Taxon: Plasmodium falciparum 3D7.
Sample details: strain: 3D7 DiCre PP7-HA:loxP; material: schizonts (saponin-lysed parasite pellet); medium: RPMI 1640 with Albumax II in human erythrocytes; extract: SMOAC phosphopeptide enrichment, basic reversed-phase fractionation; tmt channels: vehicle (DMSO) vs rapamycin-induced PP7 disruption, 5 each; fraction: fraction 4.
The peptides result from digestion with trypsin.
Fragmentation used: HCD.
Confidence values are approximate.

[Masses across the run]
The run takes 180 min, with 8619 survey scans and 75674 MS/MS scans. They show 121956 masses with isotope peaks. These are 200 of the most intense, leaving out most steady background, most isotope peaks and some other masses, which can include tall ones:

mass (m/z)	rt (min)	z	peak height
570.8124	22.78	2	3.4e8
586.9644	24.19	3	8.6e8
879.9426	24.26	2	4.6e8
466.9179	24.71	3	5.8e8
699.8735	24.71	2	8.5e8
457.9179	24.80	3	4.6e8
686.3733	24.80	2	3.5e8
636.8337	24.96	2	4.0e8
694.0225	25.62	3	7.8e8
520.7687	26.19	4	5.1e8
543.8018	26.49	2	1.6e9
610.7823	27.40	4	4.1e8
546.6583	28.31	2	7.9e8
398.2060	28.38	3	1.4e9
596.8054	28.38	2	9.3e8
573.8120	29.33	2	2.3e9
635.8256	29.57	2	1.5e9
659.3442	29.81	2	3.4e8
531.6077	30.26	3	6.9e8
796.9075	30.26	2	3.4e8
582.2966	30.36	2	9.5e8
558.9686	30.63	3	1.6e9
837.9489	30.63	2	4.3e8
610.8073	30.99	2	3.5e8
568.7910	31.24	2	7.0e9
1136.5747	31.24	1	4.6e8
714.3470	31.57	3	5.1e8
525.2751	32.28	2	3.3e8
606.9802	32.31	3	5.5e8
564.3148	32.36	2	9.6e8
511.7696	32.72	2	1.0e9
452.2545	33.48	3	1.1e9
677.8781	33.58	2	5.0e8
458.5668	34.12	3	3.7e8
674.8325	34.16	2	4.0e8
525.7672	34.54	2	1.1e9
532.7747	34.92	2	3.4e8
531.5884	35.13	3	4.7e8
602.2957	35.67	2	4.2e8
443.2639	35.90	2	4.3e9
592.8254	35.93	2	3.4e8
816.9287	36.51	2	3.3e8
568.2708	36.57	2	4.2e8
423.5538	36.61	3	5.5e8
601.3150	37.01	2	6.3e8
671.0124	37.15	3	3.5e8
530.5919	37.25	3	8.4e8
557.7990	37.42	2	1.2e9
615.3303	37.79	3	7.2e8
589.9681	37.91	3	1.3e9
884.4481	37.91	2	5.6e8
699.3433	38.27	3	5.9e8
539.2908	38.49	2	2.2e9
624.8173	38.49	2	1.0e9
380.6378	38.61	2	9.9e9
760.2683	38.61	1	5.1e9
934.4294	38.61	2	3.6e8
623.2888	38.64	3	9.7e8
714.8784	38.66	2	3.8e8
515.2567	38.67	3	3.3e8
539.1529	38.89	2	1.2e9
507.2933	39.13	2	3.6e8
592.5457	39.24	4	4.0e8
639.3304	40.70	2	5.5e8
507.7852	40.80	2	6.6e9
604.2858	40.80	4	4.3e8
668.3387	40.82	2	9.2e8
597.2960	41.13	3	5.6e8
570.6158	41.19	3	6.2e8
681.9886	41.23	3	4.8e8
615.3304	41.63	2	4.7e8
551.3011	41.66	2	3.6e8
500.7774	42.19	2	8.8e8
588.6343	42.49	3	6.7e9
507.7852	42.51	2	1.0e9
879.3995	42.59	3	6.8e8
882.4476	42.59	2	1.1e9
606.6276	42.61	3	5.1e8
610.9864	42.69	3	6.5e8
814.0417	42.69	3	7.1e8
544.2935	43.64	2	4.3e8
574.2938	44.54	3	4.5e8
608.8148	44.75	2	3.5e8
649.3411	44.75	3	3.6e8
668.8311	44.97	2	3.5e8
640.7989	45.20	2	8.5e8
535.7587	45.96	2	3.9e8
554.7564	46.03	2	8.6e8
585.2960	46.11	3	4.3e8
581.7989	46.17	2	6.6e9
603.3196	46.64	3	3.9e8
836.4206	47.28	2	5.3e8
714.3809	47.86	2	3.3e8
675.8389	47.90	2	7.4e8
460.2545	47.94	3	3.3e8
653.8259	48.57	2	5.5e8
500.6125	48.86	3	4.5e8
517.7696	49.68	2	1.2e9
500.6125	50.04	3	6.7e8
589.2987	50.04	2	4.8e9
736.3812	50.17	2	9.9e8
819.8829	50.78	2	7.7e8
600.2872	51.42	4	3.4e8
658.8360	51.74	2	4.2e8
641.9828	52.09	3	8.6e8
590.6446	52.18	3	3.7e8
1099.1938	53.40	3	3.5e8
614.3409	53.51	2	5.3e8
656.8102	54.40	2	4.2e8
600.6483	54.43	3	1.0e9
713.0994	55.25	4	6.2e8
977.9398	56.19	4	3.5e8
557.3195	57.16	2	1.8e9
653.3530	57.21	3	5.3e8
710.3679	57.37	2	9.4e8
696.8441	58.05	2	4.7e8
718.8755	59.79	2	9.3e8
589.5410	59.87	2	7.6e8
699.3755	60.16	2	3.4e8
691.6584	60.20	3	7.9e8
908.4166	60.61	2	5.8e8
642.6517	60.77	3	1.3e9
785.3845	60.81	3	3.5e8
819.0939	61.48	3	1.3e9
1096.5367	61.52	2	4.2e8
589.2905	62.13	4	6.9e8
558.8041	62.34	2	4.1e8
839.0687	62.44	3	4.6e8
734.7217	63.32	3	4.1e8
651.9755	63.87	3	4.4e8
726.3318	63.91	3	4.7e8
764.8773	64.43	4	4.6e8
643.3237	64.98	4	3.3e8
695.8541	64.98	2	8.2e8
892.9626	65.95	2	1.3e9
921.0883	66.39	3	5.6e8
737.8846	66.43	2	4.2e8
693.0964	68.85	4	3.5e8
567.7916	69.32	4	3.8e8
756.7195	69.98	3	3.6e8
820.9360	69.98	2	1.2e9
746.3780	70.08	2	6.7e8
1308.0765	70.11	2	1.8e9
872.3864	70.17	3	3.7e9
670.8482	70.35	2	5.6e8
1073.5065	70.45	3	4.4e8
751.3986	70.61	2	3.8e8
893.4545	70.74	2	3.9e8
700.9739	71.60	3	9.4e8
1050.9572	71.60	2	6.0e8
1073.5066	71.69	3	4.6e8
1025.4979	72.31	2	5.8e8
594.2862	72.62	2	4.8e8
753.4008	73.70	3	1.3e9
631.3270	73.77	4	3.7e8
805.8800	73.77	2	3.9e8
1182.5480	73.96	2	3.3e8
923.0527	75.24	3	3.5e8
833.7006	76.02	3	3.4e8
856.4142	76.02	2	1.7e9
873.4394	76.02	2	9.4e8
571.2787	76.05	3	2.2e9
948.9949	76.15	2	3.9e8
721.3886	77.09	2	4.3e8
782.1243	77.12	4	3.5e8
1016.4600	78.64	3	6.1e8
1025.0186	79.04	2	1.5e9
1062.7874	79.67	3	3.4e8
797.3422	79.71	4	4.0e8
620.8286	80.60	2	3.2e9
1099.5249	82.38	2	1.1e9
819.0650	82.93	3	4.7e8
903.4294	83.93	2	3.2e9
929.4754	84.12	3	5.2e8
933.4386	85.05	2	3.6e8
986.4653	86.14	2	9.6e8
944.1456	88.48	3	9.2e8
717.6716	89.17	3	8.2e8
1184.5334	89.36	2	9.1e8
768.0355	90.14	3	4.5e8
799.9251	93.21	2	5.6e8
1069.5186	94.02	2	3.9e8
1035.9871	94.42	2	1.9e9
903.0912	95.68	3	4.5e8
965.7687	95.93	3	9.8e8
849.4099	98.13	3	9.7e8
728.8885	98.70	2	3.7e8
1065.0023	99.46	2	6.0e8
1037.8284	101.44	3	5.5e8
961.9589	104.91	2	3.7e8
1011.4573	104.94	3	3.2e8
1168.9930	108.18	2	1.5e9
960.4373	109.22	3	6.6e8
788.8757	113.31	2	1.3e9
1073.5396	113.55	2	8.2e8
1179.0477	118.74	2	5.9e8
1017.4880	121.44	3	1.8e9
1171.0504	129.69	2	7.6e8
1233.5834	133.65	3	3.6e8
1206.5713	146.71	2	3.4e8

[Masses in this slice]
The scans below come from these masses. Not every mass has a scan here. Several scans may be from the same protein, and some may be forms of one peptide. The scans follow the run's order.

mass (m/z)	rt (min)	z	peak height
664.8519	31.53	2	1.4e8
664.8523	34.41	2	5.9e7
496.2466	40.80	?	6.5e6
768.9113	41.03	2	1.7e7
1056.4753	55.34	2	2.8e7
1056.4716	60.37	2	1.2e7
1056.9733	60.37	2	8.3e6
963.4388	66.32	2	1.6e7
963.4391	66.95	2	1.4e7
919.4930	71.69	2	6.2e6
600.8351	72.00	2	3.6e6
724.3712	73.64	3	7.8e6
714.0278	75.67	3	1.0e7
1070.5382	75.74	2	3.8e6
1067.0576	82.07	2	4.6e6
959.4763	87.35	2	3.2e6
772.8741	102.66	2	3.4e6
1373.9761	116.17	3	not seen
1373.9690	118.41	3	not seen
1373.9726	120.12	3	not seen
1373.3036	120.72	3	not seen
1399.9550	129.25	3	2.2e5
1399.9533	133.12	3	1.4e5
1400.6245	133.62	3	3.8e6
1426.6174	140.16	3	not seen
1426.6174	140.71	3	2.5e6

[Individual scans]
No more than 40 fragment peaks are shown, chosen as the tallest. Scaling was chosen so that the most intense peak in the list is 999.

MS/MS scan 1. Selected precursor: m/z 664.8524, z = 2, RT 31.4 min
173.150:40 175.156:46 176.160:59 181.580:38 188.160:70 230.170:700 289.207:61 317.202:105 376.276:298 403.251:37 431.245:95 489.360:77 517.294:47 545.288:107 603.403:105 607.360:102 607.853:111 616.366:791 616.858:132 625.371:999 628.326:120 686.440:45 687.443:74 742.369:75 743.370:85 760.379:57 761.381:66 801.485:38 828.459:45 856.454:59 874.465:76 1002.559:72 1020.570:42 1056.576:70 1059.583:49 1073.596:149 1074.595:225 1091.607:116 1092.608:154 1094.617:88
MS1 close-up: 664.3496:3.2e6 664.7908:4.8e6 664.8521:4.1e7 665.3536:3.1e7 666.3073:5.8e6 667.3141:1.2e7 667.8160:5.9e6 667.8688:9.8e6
Peaks accounted for:
mz,ion
376.28,y1
489.36,y2
603.40,y3
317.20,b1
431.25,b2
545.29,b3
686.44,y4-98
628.33,b4-98
742.37,b5-98
289.21,a1
403.25,a2
517.29,a3
230.17,cleaved tag
Ranked matches:
1. (+229.16)-SNNT(+79.97)NIK(+229.16) (0.99)
From: Dual 3',5'-cyclic-AMP and -GMP phosphodiesterase beta (PDEbeta, Q8I6Z7)

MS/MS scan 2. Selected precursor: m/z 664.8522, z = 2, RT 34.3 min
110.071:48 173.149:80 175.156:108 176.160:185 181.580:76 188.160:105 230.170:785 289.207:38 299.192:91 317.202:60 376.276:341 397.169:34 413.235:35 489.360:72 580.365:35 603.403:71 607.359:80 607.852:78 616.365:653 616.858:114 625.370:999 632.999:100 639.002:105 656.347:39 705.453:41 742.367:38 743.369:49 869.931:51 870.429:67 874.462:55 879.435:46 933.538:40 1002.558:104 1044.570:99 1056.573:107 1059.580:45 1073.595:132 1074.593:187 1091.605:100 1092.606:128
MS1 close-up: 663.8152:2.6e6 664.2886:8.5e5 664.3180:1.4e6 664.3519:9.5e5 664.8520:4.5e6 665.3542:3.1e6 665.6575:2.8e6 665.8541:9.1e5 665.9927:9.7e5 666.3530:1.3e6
Same precursor as scan 1, but 3 min later. A modification may sit on another residue here, which would move the fragments between the two sites. Recurring here: that scan's y1, y2 and y3.
Peaks accounted for:
mz,ion
376.28,y1
489.36,y2
603.40,y3
397.17,b1
413.24,b2-98
742.37,b5-98
656.35,precursor-17(2+)
230.17,cleaved tag
Ranked matches:
1. (+229.16)-S(+79.97)NNTNIK(+229.16) (0.65)
2. (+229.16)-SNNT(+79.97)NIK(+229.16) (0.25)
From: Dual 3',5'-cyclic-AMP and -GMP phosphodiesterase beta (PDEbeta, Q8I6Z7)

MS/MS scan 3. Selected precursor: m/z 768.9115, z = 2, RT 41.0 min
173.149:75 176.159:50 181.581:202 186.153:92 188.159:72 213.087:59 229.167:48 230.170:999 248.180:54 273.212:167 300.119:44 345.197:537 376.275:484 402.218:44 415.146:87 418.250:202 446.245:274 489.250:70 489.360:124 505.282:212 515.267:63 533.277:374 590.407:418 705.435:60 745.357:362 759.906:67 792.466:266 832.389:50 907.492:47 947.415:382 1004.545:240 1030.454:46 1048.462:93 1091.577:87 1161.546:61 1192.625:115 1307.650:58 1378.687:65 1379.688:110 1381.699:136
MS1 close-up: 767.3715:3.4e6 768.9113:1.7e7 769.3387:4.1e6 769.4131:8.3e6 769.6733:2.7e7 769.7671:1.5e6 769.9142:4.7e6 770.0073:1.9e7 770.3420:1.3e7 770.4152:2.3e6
Peaks accounted for:
mz,ion
376.28,y1
489.36,y2
590.41,y3
705.44,y4
792.47,y5
907.49,y6
1004.55,y7
1091.58,y8
1192.63,y9
345.20,b1
446.25,b2
533.28,b3
745.36,b5
832.39,b6
947.42,b7
1048.46,b8
1161.55,b9
515.27,b3-18
1030.45,b8-18
418.25,a2
505.28,a3
759.91,precursor-18(2+)
213.09,PD internal
300.12,SPD internal
415.15,PDSD internal
230.17,cleaved tag
Ranked matches:
1. (+229.16)-DTSPDSDTLK(+229.16) (0.99)
From: Proliferating cell nuclear antigen 1 (PCNA1, P61074)

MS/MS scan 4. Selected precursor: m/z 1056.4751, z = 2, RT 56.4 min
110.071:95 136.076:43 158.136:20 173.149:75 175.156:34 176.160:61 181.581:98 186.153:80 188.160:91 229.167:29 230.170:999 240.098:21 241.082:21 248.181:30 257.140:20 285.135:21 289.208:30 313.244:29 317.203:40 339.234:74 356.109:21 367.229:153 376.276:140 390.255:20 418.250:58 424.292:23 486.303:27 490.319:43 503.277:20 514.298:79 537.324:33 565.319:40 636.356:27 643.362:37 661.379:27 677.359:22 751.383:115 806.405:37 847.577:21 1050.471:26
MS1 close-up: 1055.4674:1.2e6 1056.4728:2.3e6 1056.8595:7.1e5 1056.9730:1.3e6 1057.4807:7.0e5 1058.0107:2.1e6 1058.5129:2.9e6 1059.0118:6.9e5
Peaks accounted for:
mz,ion
376.28,y1
317.20,b1
418.25,b2
565.32,b3
636.36,b4
751.38,b5
661.38,y4-98
289.21,a1
390.26,a2
537.32,a3
230.17,cleaved tag
Ranked matches:
1. (+229.16)-STFADAC(+57.02)QNES(+79.97)SEK(+229.16) (0.60)
2. (+229.16)-STFADAC(+57.02)QNESS(+79.97)EK(+229.16) (0.40)
From: Dual 3',5'-cyclic-AMP and -GMP phosphodiesterase beta (PDEbeta, Q8I6Z7)

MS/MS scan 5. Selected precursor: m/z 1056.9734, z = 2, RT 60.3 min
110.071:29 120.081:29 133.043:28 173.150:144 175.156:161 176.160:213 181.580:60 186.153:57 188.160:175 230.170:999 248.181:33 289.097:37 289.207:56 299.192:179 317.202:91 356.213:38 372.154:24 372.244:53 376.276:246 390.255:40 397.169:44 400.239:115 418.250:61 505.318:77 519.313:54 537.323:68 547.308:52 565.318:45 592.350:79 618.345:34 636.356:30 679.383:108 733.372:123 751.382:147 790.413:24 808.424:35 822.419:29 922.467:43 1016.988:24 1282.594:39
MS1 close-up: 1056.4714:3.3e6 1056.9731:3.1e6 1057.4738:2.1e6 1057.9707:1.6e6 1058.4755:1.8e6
Peaks accounted for:
mz,ion
376.28,y1
505.32,y2
592.35,y3
679.38,y4
808.42,y5
922.47,y6
397.17,b1
790.41,y5-18
400.24,b2-98
547.31,b3-98
618.35,b4-98
733.37,b5-98
372.15,QNE internal
120.08,imm F
133.04,imm C(cam)
230.17,cleaved tag
Ranked matches:
1. (+229.16)-S(+79.97)TFADAC(+57.02)QNESSEK(+229.16) isolated at M+1 (0.55)
2. (+229.16)-STFADAC(+57.02)QNES(+79.97)SEK(+229.16) isolated at M+1 (0.35)
3. (+229.16)-ST(+79.97)FADAC(+57.02)QNESSEK(+229.16) isolated at M+1 (0.10)
From: Dual 3',5'-cyclic-AMP and -GMP phosphodiesterase beta (PDEbeta, Q8I6Z7)

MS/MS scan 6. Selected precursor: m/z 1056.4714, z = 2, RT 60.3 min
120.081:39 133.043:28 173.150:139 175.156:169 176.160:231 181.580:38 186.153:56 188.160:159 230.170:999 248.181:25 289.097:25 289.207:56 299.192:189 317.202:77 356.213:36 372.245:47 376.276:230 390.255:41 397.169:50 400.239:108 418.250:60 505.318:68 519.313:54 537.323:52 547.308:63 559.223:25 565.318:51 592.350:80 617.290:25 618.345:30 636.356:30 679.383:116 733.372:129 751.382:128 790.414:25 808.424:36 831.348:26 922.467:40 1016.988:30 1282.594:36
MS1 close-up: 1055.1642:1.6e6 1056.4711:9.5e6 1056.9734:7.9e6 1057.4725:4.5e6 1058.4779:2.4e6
Peaks accounted for:
mz,ion
376.28,y1
505.32,y2
592.35,y3
679.38,y4
808.42,y5
922.47,y6
397.17,b1
831.35,b5
790.41,y5-18
400.24,b2-98
547.31,b3-98
618.35,b4-98
733.37,b5-98
617.29,a3
120.08,imm F
133.04,imm C(cam)
230.17,cleaved tag
Ranked matches:
1. (+229.16)-S(+79.97)TFADAC(+57.02)QNESSEK(+229.16) (0.85)
2. (+229.16)-ST(+79.97)FADAC(+57.02)QNESSEK(+229.16) (0.15)
From: Dual 3',5'-cyclic-AMP and -GMP phosphodiesterase beta (PDEbeta, Q8I6Z7)

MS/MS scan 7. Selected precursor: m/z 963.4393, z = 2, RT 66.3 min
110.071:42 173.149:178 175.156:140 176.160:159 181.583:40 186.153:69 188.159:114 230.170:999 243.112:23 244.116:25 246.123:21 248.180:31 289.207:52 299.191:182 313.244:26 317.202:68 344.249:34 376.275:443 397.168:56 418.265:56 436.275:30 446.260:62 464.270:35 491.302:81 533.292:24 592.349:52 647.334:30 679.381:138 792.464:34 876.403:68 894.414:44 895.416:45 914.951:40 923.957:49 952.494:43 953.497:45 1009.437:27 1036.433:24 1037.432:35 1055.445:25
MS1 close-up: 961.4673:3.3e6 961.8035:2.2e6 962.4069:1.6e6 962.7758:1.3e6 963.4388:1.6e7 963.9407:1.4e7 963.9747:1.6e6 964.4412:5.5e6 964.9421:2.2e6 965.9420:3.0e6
Peaks accounted for:
mz,ion
376.28,y1
491.30,y2
592.35,y3
679.38,y4
792.46,y5
952.49,y6
317.20,b1
464.27,b2
446.26,b2-18
533.29,b3-98
647.33,b4-98
876.40,b6-98
1036.43,b7-98
289.21,a1
436.28,a2
230.17,cleaved tag
953.50,y6 isotope
Ranked matches:
1. (+229.16)-SFS(+79.97)NNDC(+57.02)ISTDK(+229.16) (0.55)
2. (+229.16)-S(+79.97)FSNNDC(+57.02)ISTDK(+229.16) (0.45)
From: Dual 3',5'-cyclic-AMP and -GMP phosphodiesterase beta (PDEbeta, Q8I6Z7)

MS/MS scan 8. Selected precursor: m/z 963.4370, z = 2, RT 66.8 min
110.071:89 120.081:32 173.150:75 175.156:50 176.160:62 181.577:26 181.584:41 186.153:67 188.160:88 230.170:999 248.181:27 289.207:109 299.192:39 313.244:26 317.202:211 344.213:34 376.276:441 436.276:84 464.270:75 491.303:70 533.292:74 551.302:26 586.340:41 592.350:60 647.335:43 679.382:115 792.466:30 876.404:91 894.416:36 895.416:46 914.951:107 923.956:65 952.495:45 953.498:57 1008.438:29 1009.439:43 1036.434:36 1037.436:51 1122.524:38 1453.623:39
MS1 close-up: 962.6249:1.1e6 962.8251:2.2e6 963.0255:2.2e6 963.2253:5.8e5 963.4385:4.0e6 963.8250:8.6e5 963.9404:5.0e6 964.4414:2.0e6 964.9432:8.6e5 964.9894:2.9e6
Peaks accounted for:
mz,ion
376.28,y1
491.30,y2
592.35,y3
679.38,y4
792.47,y5
952.50,y6
317.20,b1
464.27,b2
533.29,b3-98
647.34,b4-98
876.40,b6-98
1036.43,b7-98
289.21,a1
436.28,a2
120.08,imm F
230.17,cleaved tag
Ranked matches:
1. (+229.16)-SFS(+79.97)NNDC(+57.02)ISTDK(+229.16) (0.99)
From: Dual 3',5'-cyclic-AMP and -GMP phosphodiesterase beta (PDEbeta, Q8I6Z7)

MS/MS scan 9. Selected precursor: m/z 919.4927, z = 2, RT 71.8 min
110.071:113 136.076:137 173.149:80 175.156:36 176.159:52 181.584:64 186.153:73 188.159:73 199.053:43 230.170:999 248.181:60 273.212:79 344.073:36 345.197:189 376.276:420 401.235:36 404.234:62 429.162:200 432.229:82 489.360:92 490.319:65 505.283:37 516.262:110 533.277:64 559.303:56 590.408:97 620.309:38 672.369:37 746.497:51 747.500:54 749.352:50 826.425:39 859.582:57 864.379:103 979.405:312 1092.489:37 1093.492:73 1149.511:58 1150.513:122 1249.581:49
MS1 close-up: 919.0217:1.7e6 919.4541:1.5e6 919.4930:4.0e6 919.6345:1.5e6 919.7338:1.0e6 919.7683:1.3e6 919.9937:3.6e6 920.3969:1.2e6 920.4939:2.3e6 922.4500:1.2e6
Peaks accounted for:
mz,ion
376.28,y1
489.36,y2
590.41,y3
746.50,y5
859.58,y6
345.20,b1
432.23,b2
533.28,b3
620.31,b4
749.35,b5
864.38,b6
979.41,b7
1092.49,b8
1149.51,b9
404.23,a2
505.28,a3
230.17,cleaved tag
Ranked matches:
1. (+229.16)-DSTSEDDIGVTIK(+229.16) (0.99)
From: Proliferating cell nuclear antigen 1 (PCNA1, P61074)

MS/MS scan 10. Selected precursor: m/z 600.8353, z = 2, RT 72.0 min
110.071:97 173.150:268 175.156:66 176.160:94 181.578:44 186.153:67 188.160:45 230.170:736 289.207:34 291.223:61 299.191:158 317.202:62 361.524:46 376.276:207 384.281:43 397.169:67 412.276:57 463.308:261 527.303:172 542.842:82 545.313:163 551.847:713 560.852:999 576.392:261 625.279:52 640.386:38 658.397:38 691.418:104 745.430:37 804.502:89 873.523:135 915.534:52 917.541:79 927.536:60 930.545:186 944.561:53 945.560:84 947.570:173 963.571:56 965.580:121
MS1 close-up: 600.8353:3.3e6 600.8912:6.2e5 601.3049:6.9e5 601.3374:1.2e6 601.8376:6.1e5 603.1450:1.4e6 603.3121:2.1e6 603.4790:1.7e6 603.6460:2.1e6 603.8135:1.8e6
Peaks accounted for:
mz,ion
376.28,y1
463.31,y2
576.39,y3
625.28,b5
110.07,imm H
230.17,cleaved tag
Ranked matches:
1. (+42.01)-LMNHSLSK(+229.16) (0.45)
From: Multi-drug resistance associated protein 2 (mrp2, S5YJN2), if the peptide is right

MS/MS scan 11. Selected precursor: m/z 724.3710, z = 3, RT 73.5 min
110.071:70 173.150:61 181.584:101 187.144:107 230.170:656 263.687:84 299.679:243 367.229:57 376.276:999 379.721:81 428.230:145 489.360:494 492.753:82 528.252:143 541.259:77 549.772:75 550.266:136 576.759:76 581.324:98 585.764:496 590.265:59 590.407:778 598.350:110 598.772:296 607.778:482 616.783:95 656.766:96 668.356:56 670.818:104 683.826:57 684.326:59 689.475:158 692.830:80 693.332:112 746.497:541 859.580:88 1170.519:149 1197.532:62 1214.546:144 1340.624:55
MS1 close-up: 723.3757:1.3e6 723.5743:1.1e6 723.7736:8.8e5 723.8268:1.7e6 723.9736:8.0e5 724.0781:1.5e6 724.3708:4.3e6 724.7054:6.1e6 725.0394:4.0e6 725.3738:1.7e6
Compared with scan 9, this peptide measures about 333.12 Da heavier. The peaks in common include that scan's y1, y2, y3, y5 and y6.
Peaks accounted for:
mz,ion
376.28,y1
489.36,y2
590.41,y3
689.48,y4
746.50,y5
859.58,y6
598.35,b3
299.68,b3(2+)
656.77,b9(2+)
581.32,b3-17
668.36,b4-17
428.23,b6-98(2+)
492.75,b7-98(2+)
550.27,b8-98(2+)
1214.55,b9-98
607.78,b9-98(2+)
692.83,b11-98(2+)
230.17,cleaved tag
693.33,b11-98(2+) isotope
Ranked matches:
1. (+229.16)-PRDSTS(+79.97)EDDIGVTIK(+229.16) (0.65)
2. (+229.16)-PRDST(+79.97)SEDDIGVTIK(+229.16) (0.25)
3. (+229.16)-PRDS(+79.97)TSEDDIGVTIK(+229.16) (0.05)
From: Proliferating cell nuclear antigen 1 (PCNA1, P61074)

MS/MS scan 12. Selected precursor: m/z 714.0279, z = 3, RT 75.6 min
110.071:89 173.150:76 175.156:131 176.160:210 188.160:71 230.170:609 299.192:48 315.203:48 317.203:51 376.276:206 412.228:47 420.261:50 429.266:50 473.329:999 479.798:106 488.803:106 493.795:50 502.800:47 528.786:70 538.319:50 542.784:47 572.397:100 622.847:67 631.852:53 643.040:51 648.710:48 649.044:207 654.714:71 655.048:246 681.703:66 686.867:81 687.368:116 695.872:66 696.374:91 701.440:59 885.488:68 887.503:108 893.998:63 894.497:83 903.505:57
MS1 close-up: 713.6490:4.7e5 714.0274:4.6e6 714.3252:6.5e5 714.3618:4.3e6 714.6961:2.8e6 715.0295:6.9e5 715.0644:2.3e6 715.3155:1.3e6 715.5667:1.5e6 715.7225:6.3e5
Peaks accounted for:
mz,ion
376.28,y1
473.33,y2
572.40,y3
701.44,y4
887.50,y6
412.23,b3-98(2+)
542.78,b5-98(2+)
230.17,cleaved tag
Ranked matches:
1. (+229.16)-S(+79.97)K(+229.16)S(+79.97)NFAGEEVPK(+229.16) (0.99)
From: Dual 3',5'-cyclic-AMP and -GMP phosphodiesterase beta (PDEbeta, Q8I6Z7)

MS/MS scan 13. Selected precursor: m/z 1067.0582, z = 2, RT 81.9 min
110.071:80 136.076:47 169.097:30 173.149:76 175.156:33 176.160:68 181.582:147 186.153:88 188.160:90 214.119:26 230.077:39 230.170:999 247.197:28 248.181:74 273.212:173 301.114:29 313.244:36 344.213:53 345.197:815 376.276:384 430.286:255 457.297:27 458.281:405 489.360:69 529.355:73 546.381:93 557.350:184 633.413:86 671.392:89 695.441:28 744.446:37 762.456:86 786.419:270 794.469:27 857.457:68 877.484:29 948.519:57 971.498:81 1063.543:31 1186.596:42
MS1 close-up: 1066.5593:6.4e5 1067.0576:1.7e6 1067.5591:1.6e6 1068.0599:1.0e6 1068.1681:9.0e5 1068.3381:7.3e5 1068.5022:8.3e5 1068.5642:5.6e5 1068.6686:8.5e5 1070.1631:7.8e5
Peaks accounted for:
mz,ion
376.28,y1
489.36,y2
546.38,y3
633.41,y4
762.46,y5
877.48,y6
948.52,y7
1063.54,y8
345.20,b1
458.28,b2
557.35,b3
671.39,b4
786.42,b5
857.46,b6
971.50,b7
744.45,y5-18
430.29,a2
529.36,a3
214.12,VN internal
230.08,ND internal
301.11,NDA internal
230.17,cleaved tag
Ranked matches:
1. (+229.16)-DLVNDANVDADESGLK(+229.16) (0.99)
From: Proliferating cell nuclear antigen 1 (PCNA1, P61074)

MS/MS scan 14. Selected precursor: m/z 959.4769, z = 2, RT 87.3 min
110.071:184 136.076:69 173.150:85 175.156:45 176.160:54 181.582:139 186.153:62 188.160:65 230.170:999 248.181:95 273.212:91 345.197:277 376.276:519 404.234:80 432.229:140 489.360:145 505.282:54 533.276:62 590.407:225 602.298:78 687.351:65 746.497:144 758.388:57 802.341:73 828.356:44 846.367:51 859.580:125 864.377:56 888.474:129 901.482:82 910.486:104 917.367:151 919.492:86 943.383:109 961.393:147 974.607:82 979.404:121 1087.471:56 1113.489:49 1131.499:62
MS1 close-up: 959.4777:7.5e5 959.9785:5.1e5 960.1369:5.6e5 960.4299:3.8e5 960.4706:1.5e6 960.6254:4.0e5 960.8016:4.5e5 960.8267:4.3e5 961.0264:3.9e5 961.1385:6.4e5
Relative to scan 9, this peptide measures about 79.97 Da heavier. Shared peaks include that scan's b1, b2, b3, y1, y2, y3, y5 and y6.
Peaks accounted for:
mz,ion
376.28,y1
489.36,y2
590.41,y3
746.50,y5
859.58,y6
974.61,y7
345.20,b1
432.23,b2
533.28,b3
602.30,b4-98
846.37,b6-98
961.39,b7-98
1131.50,b9-98
404.23,a2
505.28,a3
910.49,precursor-98(2+)
230.17,cleaved tag
Ranked matches:
1. (+229.16)-DSTS(+79.97)EDDIGVTIK(+229.16) (0.95)
From: Proliferating cell nuclear antigen 1 (PCNA1, P61074)

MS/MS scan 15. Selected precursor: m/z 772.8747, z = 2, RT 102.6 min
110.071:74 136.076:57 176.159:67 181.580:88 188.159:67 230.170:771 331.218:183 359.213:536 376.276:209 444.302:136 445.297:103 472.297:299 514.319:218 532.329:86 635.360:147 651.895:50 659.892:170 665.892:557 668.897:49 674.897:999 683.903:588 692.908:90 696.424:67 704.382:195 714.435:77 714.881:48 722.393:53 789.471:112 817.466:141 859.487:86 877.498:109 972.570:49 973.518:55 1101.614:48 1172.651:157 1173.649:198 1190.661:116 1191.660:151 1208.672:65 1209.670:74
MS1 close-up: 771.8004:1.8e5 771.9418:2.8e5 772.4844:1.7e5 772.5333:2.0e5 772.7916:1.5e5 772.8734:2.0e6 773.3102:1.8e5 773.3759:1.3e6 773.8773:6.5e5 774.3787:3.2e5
Peaks accounted for:
mz,ion
376.28,y1
359.21,b1
472.30,b2
635.36,b3
445.30,y2-98
532.33,y3-98
704.38,b4-98
817.47,b5-98
331.22,a1
444.30,a2
136.08,imm Y
230.17,cleaved tag
Ranked matches:
1. (+229.16)-EIYS(+79.97)LSS(+79.97)K(+229.16) (0.70)
2. (+229.16)-EIYSLS(+79.97)S(+79.97)K(+229.16) (0.20)
3. (+229.16)-EIYS(+79.97)LS(+79.97)SK(+229.16) (0.05)
From: Dual 3',5'-cyclic-AMP and -GMP phosphodiesterase beta (PDEbeta, Q8I6Z7)

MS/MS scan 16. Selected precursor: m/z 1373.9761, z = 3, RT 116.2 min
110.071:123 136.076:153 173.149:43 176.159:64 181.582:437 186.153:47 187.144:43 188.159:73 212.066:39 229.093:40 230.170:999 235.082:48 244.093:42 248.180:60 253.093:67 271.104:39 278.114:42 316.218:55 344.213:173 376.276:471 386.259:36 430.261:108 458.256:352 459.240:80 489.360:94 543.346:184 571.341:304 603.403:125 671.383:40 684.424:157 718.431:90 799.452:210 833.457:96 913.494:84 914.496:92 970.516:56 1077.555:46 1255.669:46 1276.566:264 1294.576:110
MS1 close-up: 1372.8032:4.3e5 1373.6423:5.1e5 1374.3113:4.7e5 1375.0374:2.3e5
Peaks accounted for:
mz,ion
376.28,y1
489.36,y2
603.40,y3
718.43,y4
833.46,y5
970.52,y6
344.21,b1
458.26,b2
571.34,b3
684.42,b4
799.45,b5
913.49,b6
316.22,a1
430.26,a2
543.35,a3
229.09,NN internal
244.09,NE internal
253.09,HD internal
278.11,NY internal
110.07,imm H
136.08,imm Y
230.17,cleaved tag
914.50,b6 isotope
Ranked matches:
1. (+229.16)-NNIIDNY(+79.97)NNYDDINSSNEITIDGLNHDDNIK(+229.16) isolated at M+2 (0.25)
2. (+229.16)-NNIIDNYNNYDDINS(+79.97)SNEITIDGLNHDDNIK(+229.16) isolated at M+2 (0.20)
3. (+229.16)-NNIIDNYNNYDDINSS(+79.97)NEITIDGLNHDDNIK(+229.16) isolated at M+2 (0.20)
4. (+229.16)-NNIIDNYNNYDDINSSNEIT(+79.97)IDGLNHDDNIK(+229.16) isolated at M+2 (0.15)
From: Dual 3',5'-cyclic-AMP and -GMP phosphodiesterase beta (PDEbeta, Q8I6Z7), if the peptide is right

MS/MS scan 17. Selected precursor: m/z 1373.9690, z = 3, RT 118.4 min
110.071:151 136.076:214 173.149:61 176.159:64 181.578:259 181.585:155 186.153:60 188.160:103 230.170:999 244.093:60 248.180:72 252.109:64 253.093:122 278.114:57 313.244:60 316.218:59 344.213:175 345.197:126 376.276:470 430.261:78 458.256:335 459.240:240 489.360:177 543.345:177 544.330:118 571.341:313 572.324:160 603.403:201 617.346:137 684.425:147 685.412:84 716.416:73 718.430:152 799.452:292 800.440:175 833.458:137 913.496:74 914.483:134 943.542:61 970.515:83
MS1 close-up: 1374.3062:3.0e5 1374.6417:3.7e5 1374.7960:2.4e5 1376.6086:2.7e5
Peaks accounted for:
mz,ion
376.28,y1
489.36,y2
603.40,y3
718.43,y4
833.46,y5
970.52,y6
344.21,b1
458.26,b2
571.34,b3
684.43,b4
799.45,b5
913.50,b6
316.22,a1
430.26,a2
543.35,a3
244.09,NE internal
252.11,NH internal
253.09,HD internal
278.11,NY internal
110.07,imm H
136.08,imm Y
230.17,cleaved tag
Ranked matches:
1. (+229.16)-NNIIDNYNNYDDINS(+79.97)SNEITIDGLNHDDNIK(+229.16) isolated at M+2 (0.10)
2. (+229.16)-NNIIDNYNNYDDINSS(+79.97)NEITIDGLNHDDNIK(+229.16) isolated at M+2 (0.10)
3. (+229.16)-NNIIDNYNNYDDINSSNEIT(+79.97)IDGLNHDDNIK(+229.16) isolated at M+2 (0.10)
4. (+229.16)-NNIIDNY(+79.97)NNYDDINSSNEITIDGLNHDDNIK(+229.16) isolated at M+2 (0.10)
From: Dual 3',5'-cyclic-AMP and -GMP phosphodiesterase beta (PDEbeta, Q8I6Z7), if the peptide is right

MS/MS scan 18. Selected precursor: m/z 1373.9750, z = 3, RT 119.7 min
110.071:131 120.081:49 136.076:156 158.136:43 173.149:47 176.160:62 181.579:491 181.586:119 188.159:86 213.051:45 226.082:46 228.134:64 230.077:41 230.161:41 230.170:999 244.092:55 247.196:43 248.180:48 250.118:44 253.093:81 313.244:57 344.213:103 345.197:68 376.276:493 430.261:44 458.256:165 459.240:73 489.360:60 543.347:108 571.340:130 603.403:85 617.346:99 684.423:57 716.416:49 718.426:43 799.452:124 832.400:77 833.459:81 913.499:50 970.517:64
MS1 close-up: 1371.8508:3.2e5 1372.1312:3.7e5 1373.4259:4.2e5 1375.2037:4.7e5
Peaks accounted for:
mz,ion
376.28,y1
489.36,y2
603.40,y3
718.43,y4
833.46,y5
970.52,y6
832.40,y12(2+)
344.21,b1
458.26,b2
571.34,b3
684.42,b4
799.45,b5
913.50,b6
430.26,a2
543.35,a3
226.08,NE-18 internal
228.13,NI internal
230.08,DN internal
244.09,NE internal
253.09,HD internal
110.07,imm H
136.08,imm Y
230.17,cleaved tag
Ranked matches:
1. (+229.16)-NNIIDNYNNYDDINSSNEIT(+79.97)IDGLNHDDNIK(+229.16) isolated at M+2 (0.20)
2. (+229.16)-NNIIDNY(+79.97)NNYDDINSSNEITIDGLNHDDNIK(+229.16) isolated at M+2 (0.20)
3. (+229.16)-NNIIDNYNNYDDINS(+79.97)SNEITIDGLNHDDNIK(+229.16) isolated at M+2 (0.20)
4. (+229.16)-NNIIDNYNNYDDINSS(+79.97)NEITIDGLNHDDNIK(+229.16) isolated at M+2 (0.15)
From: Dual 3',5'-cyclic-AMP and -GMP phosphodiesterase beta (PDEbeta, Q8I6Z7), if the peptide is right

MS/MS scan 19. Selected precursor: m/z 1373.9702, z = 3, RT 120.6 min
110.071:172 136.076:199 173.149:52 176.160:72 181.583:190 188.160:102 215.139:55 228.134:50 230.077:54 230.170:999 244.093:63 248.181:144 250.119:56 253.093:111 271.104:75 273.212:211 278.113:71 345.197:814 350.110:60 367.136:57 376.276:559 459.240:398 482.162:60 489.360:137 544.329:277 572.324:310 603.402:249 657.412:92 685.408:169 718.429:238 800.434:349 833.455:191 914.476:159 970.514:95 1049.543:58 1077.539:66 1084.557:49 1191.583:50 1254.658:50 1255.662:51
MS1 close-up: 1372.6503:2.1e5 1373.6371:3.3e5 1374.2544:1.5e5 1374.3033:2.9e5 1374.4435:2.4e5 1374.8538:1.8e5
Peaks accounted for:
mz,ion
376.28,y1
489.36,y2
603.40,y3
718.43,y4
833.46,y5
970.51,y6
1084.56,y7
1254.66,y9
345.20,b1
459.24,b2
572.32,b3
685.41,b4
800.43,b5
914.48,b6
544.33,a3
657.41,a4
215.14,IT internal
228.13,NI internal
230.08,DN internal
244.09,NE internal
250.12,NY-28 internal
253.09,HD internal
278.11,NY internal
367.14,NHD internal
482.16,NHDD internal
110.07,imm H
136.08,imm Y
230.17,cleaved tag
1255.66,y9 isotope
Ranked matches:
1. (+229.16)-N(+0.98)NIIDNY(+79.97)NNYDDINSSNEITIDGLNHDDNIK(+229.16) isolated at M+1 (0.85)
2. (+229.16)-NN(+0.98)IIDNY(+79.97)NNYDDINSSNEITIDGLNHDDNIK(+229.16) isolated at M+1 (0.05)
From: Dual 3',5'-cyclic-AMP and -GMP phosphodiesterase beta (PDEbeta, Q8I6Z7)

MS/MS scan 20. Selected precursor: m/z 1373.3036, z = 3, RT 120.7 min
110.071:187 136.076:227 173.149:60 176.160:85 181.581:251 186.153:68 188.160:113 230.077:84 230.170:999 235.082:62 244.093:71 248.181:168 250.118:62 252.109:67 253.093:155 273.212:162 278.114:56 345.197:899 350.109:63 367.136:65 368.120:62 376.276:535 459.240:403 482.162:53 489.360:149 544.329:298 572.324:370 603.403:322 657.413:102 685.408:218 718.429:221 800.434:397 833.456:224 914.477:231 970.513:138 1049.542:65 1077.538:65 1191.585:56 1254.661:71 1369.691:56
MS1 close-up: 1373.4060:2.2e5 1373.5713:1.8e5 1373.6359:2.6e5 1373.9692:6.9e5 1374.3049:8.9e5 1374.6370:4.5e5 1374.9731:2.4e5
Peaks accounted for:
mz,ion
376.28,y1
489.36,y2
603.40,y3
718.43,y4
833.46,y5
970.51,y6
1254.66,y9
1369.69,y10
367.14,NHD internal
368.12,HDD internal
482.16,NHDD internal
110.07,imm H
136.08,imm Y
230.17,cleaved tag
Ranked matches:
1. (+229.16)-NNIIDNY(+79.97)NNYDDINSSNEITIDGLNHDDNIK(+229.16) (0.45)
2. (+229.16)-NNIIDNYNNYDDINS(+79.97)SNEITIDGLNHDDNIK(+229.16) (0.15)
3. (+229.16)-NNIIDNYNNYDDINSS(+79.97)NEITIDGLNHDDNIK(+229.16) (0.15)
4. (+229.16)-NNIIDNYNNYDDINSSNEIT(+79.97)IDGLNHDDNIK(+229.16) (0.10)
From: Dual 3',5'-cyclic-AMP and -GMP phosphodiesterase beta (PDEbeta, Q8I6Z7), if the peptide is right

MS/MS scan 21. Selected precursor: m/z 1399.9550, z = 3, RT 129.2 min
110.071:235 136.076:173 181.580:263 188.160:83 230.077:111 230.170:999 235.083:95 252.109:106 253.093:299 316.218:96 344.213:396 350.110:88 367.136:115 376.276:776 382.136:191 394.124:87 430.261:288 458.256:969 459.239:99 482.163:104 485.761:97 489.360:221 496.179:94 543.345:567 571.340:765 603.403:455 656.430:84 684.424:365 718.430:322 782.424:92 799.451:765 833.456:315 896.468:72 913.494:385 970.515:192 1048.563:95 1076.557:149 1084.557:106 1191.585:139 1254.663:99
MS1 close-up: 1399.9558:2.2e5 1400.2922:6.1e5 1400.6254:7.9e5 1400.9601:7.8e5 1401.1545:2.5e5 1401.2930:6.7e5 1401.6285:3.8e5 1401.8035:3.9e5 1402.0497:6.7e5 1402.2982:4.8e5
Peaks accounted for:
mz,ion
376.28,y1
489.36,y2
603.40,y3
718.43,y4
833.46,y5
970.52,y6
485.76,y6(2+)
1084.56,y7
1254.66,y9
344.21,b1
458.26,b2
571.34,b3
684.42,b4
799.45,b5
913.49,b6
1076.56,b7
782.42,b5-17
896.47,b6-17
316.22,a1
430.26,a2
543.35,a3
656.43,a4
1048.56,a7
230.08,DN internal
252.11,NH internal
253.09,HD internal
367.14,NHD internal
394.12,YDD internal
482.16,NHDD internal
110.07,imm H
136.08,imm Y
230.17,cleaved tag
Ranked matches:
1. (+229.16)-NNIIDNYNNYDDINS(+79.97)S(+79.97)NEITIDGLNHDDNIK(+229.16) (0.25)
2. (+229.16)-NNIIDNYNNY(+79.97)DDINS(+79.97)SNEITIDGLNHDDNIK(+229.16) (0.15)
3. (+229.16)-NNIIDNYNNY(+79.97)DDINSS(+79.97)NEITIDGLNHDDNIK(+229.16) (0.15)
4. (+229.16)-NNIIDNYNNYDDINS(+79.97)SNEIT(+79.97)IDGLNHDDNIK(+229.16) (0.15)
From: Dual 3',5'-cyclic-AMP and -GMP phosphodiesterase beta (PDEbeta, Q8I6Z7), if the peptide is right

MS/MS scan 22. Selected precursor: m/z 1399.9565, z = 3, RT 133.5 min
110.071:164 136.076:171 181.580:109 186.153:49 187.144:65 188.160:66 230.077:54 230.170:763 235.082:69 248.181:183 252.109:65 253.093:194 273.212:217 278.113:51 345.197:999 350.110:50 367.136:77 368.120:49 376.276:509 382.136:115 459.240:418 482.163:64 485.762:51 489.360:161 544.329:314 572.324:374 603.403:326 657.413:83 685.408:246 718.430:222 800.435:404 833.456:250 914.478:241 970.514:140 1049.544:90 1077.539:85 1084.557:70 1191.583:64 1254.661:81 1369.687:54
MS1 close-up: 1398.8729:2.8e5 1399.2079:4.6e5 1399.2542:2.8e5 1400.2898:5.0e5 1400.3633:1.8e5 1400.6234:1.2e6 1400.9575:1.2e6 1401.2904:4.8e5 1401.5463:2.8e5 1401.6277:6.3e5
Peaks accounted for:
mz,ion
376.28,y1
489.36,y2
603.40,y3
718.43,y4
833.46,y5
970.51,y6
485.76,y6(2+)
1084.56,y7
1254.66,y9
1369.69,y10
367.14,NHD internal
368.12,HDD internal
482.16,INS(+79.97)S internal
110.07,imm H
136.08,imm Y
230.17,cleaved tag
Ranked matches:
1. (+229.16)-NNIIDNY(+79.97)NNYDDINS(+79.97)SNEITIDGLNHDDNIK(+229.16) (0.20)
2. (+229.16)-NNIIDNY(+79.97)NNYDDINSS(+79.97)NEITIDGLNHDDNIK(+229.16) (0.20)
3. (+229.16)-NNIIDNY(+79.97)NNY(+79.97)DDINSSNEITIDGLNHDDNIK(+229.16) (0.15)
4. (+229.16)-NNIIDNY(+79.97)NNYDDINSSNEIT(+79.97)IDGLNHDDNIK(+229.16) (0.10)
From: Dual 3',5'-cyclic-AMP and -GMP phosphodiesterase beta (PDEbeta, Q8I6Z7), if the peptide is right

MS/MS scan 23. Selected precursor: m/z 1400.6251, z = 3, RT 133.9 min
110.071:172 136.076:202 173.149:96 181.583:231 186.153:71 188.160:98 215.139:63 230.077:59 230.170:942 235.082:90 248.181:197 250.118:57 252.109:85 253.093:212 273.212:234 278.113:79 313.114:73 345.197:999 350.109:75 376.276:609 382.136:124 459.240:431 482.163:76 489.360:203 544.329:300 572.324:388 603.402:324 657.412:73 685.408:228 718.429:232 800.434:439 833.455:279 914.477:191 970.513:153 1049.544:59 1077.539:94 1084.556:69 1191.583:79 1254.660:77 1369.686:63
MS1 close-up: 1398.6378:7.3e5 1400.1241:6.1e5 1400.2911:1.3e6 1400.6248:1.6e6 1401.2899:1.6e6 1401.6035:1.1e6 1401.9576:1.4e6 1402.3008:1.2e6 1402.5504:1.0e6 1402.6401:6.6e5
Peaks accounted for:
mz,ion
376.28,y1
489.36,y2
603.40,y3
718.43,y4
833.46,y5
970.51,y6
1084.56,y7
1254.66,y9
1369.69,y10
345.20,b1
459.24,b2
572.32,b3
685.41,b4
800.43,b5
914.48,b6
544.33,a3
657.41,a4
215.14,IT internal
230.08,DN internal
252.11,NH internal
253.09,HD internal
482.16,NHDD internal
110.07,imm H
136.08,imm Y
230.17,cleaved tag
Ranked matches:
1. (+229.16)-N(+0.98)NIIDNY(+79.97)NNY(+79.97)DDINSSNEITIDGLNHDDNIK(+229.16) isolated at M+1 (0.85)
2. (+229.16)-NN(+0.98)IIDNY(+79.97)NNY(+79.97)DDINSSNEITIDGLNHDDNIK(+229.16) isolated at M+1 (0.05)
From: Dual 3',5'-cyclic-AMP and -GMP phosphodiesterase beta (PDEbeta, Q8I6Z7)

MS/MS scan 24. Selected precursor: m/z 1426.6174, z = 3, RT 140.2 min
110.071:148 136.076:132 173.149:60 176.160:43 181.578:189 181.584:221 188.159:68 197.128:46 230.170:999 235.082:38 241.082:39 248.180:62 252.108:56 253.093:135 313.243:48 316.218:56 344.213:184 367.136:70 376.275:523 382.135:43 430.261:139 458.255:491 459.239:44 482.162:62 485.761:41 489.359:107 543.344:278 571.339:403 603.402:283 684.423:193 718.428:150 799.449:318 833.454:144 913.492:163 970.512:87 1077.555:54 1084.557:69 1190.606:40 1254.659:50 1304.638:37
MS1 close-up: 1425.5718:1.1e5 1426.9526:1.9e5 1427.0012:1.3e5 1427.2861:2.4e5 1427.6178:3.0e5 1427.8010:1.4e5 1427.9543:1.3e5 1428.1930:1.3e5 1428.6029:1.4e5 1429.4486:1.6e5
Peaks accounted for:
mz,ion
376.28,y1
489.36,y2
603.40,y3
718.43,y4
833.45,y5
970.51,y6
485.76,y6(2+)
1084.56,y7
1254.66,y9
344.21,b1
458.26,b2
571.34,b3
684.42,b4
799.45,b5
913.49,b6
1190.61,b8
1304.64,b9
316.22,a1
430.26,a2
543.34,a3
252.11,NH internal
253.09,HD internal
367.14,NHD internal
482.16,NHDD internal
110.07,imm H
136.08,imm Y
230.17,cleaved tag
Ranked matches:
1. (+229.16)-NNIIDNYNNYDDINS(+79.97)S(+79.97)NEIT(+79.97)IDGLNHDDNIK(+229.16) (0.30)
2. (+229.16)-NNIIDNYNNY(+79.97)DDINS(+79.97)S(+79.97)NEITIDGLNHDDNIK(+229.16) (0.20)
3. (+229.16)-NNIIDNYNNY(+79.97)DDINS(+79.97)SNEIT(+79.97)IDGLNHDDNIK(+229.16) (0.15)
4. (+229.16)-NNIIDNYNNY(+79.97)DDINSS(+79.97)NEIT(+79.97)IDGLNHDDNIK(+229.16) (0.15)
From: Dual 3',5'-cyclic-AMP and -GMP phosphodiesterase beta (PDEbeta, Q8I6Z7)

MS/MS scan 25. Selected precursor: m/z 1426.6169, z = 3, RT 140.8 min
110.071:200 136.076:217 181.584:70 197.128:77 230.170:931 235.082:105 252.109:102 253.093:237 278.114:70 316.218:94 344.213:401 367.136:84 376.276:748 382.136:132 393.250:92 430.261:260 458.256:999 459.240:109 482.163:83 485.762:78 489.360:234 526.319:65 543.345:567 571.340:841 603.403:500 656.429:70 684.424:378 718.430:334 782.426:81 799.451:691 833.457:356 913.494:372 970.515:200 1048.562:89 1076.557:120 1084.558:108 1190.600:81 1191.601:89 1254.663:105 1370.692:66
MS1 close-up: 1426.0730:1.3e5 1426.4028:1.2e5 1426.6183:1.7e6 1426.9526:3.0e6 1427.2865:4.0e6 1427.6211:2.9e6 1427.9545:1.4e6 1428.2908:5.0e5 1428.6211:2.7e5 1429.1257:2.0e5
Peaks accounted for:
mz,ion
376.28,y1
489.36,y2
603.40,y3
718.43,y4
833.46,y5
970.52,y6
485.76,y6(2+)
1084.56,y7
1254.66,y9
344.21,b1
458.26,b2
571.34,b3
684.42,b4
799.45,b5
913.49,b6
1076.56,b7
1190.60,b8
782.43,b5-17
316.22,a1
430.26,a2
543.35,a3
656.43,a4
1048.56,a7
252.11,NH internal
253.09,HD internal
278.11,NY internal
367.14,NHD internal
482.16,NHDD internal
110.07,imm H
136.08,imm Y
230.17,cleaved tag
1191.60,b8 isotope
Ranked matches:
1. (+229.16)-NNIIDNYNNYDDINS(+79.97)S(+79.97)NEIT(+79.97)IDGLNHDDNIK(+229.16) (0.30)
2. (+229.16)-NNIIDNYNNY(+79.97)DDINS(+79.97)S(+79.97)NEITIDGLNHDDNIK(+229.16) (0.25)
3. (+229.16)-NNIIDNYNNY(+79.97)DDINS(+79.97)SNEIT(+79.97)IDGLNHDDNIK(+229.16) (0.20)
4. (+229.16)-NNIIDNYNNY(+79.97)DDINSS(+79.97)NEIT(+79.97)IDGLNHDDNIK(+229.16) (0.20)
From: Dual 3',5'-cyclic-AMP and -GMP phosphodiesterase beta (PDEbeta, Q8I6Z7)

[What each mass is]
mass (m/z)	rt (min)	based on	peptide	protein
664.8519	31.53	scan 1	(+229.16)-SNNT(+79.97)NIK(+229.16)	PDEbeta
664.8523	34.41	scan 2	(+229.16)-S(+79.97)NNTNIK(+229.16) (site uncertain)	PDEbeta
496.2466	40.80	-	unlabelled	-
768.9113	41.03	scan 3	(+229.16)-DTSPDSDTLK(+229.16)	PCNA1
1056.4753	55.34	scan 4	(+229.16)-STFADAC(+57.02)QNES(+79.97)SEK(+229.16) (site uncertain)	PDEbeta
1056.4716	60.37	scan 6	(+229.16)-S(+79.97)TFADAC(+57.02)QNESSEK(+229.16) (site uncertain)	PDEbeta
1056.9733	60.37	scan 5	(+229.16)-S(+79.97)TFADAC(+57.02)QNESSEK(+229.16) isolated at M+1 (site uncertain)	PDEbeta
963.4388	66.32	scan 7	(+229.16)-SFS(+79.97)NNDC(+57.02)ISTDK(+229.16) (site uncertain)	PDEbeta
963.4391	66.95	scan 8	(+229.16)-SFS(+79.97)NNDC(+57.02)ISTDK(+229.16)	PDEbeta
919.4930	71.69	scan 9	(+229.16)-DSTSEDDIGVTIK(+229.16)	PCNA1
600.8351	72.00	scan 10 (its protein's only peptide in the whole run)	(+42.01)-LMNHSLSK(+229.16) (only a guess)	mrp2, if the peptide is right (rests on one peptide)
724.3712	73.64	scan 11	(+229.16)-PRDSTS(+79.97)EDDIGVTIK(+229.16) (site uncertain)	PCNA1
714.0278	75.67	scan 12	(+229.16)-S(+79.97)K(+229.16)S(+79.97)NFAGEEVPK(+229.16)	PDEbeta
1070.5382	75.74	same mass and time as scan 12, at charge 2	(+229.16)-S(+79.97)K(+229.16)S(+79.97)NFAGEEVPK(+229.16)	PDEbeta
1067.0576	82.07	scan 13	(+229.16)-DLVNDANVDADESGLK(+229.16)	PCNA1
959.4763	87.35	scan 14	(+229.16)-DSTS(+79.97)EDDIGVTIK(+229.16)	PCNA1
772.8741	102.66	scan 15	(+229.16)-EIYS(+79.97)LSS(+79.97)K(+229.16) (site uncertain)	PDEbeta
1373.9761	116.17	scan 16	(+229.16)-NNIIDNY(+79.97)NNYDDINSSNEITIDGLNHDDNIK(+229.16) isolated at M+2 (only a guess)	PDEbeta, if the peptide is right
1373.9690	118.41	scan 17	(+229.16)-NNIIDNYNNYDDINS(+79.97)SNEITIDGLNHDDNIK(+229.16) isolated at M+2 (only a guess)	PDEbeta, if the peptide is right
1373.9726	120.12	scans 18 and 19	(+229.16)-N(+0.98)NIIDNY(+79.97)NNYDDINSSNEITIDGLNHDDNIK(+229.16) isolated at M+1	PDEbeta
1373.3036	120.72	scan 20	(+229.16)-NNIIDNY(+79.97)NNYDDINSSNEITIDGLNHDDNIK(+229.16) (only a guess)	PDEbeta, if the peptide is right
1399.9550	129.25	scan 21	(+229.16)-NNIIDNYNNYDDINS(+79.97)S(+79.97)NEITIDGLNHDDNIK(+229.16) (only a guess)	PDEbeta, if the peptide is right
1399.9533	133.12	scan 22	(+229.16)-NNIIDNY(+79.97)NNYDDINS(+79.97)SNEITIDGLNHDDNIK(+229.16) (only a guess)	PDEbeta, if the peptide is right
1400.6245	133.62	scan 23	(+229.16)-N(+0.98)NIIDNY(+79.97)NNY(+79.97)DDINSSNEITIDGLNHDDNIK(+229.16) isolated at M+1	PDEbeta
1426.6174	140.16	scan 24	(+229.16)-NNIIDNYNNYDDINS(+79.97)S(+79.97)NEIT(+79.97)IDGLNHDDNIK(+229.16) (site uncertain)	PDEbeta
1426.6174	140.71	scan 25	(+229.16)-NNIIDNYNNYDDINS(+79.97)S(+79.97)NEIT(+79.97)IDGLNHDDNIK(+229.16) (site uncertain)	PDEbeta

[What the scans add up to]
- Scans 1, 2, 4, 5, 6, 7, 8, 12, 15, 19, 23, 24 and 25: 6 peptides of Dual 3',5'-cyclic-AMP and -GMP phosphodiesterase beta (PDEbeta, Q8I6Z7). These scans cover residues 261-291, 331-337, 371-378, 386-399, 729-740 and 749-760 of its 1139 residues. Scans 16, 17, 18, 20, 21 and 22 may belong here too.
- Scans 3, 9, 11, 13 and 14: 4 peptides of Proliferating cell nuclear antigen 1 (PCNA1, P61074). These scans cover residues 21-36, 186-200 and 245-254 of its 274 residues.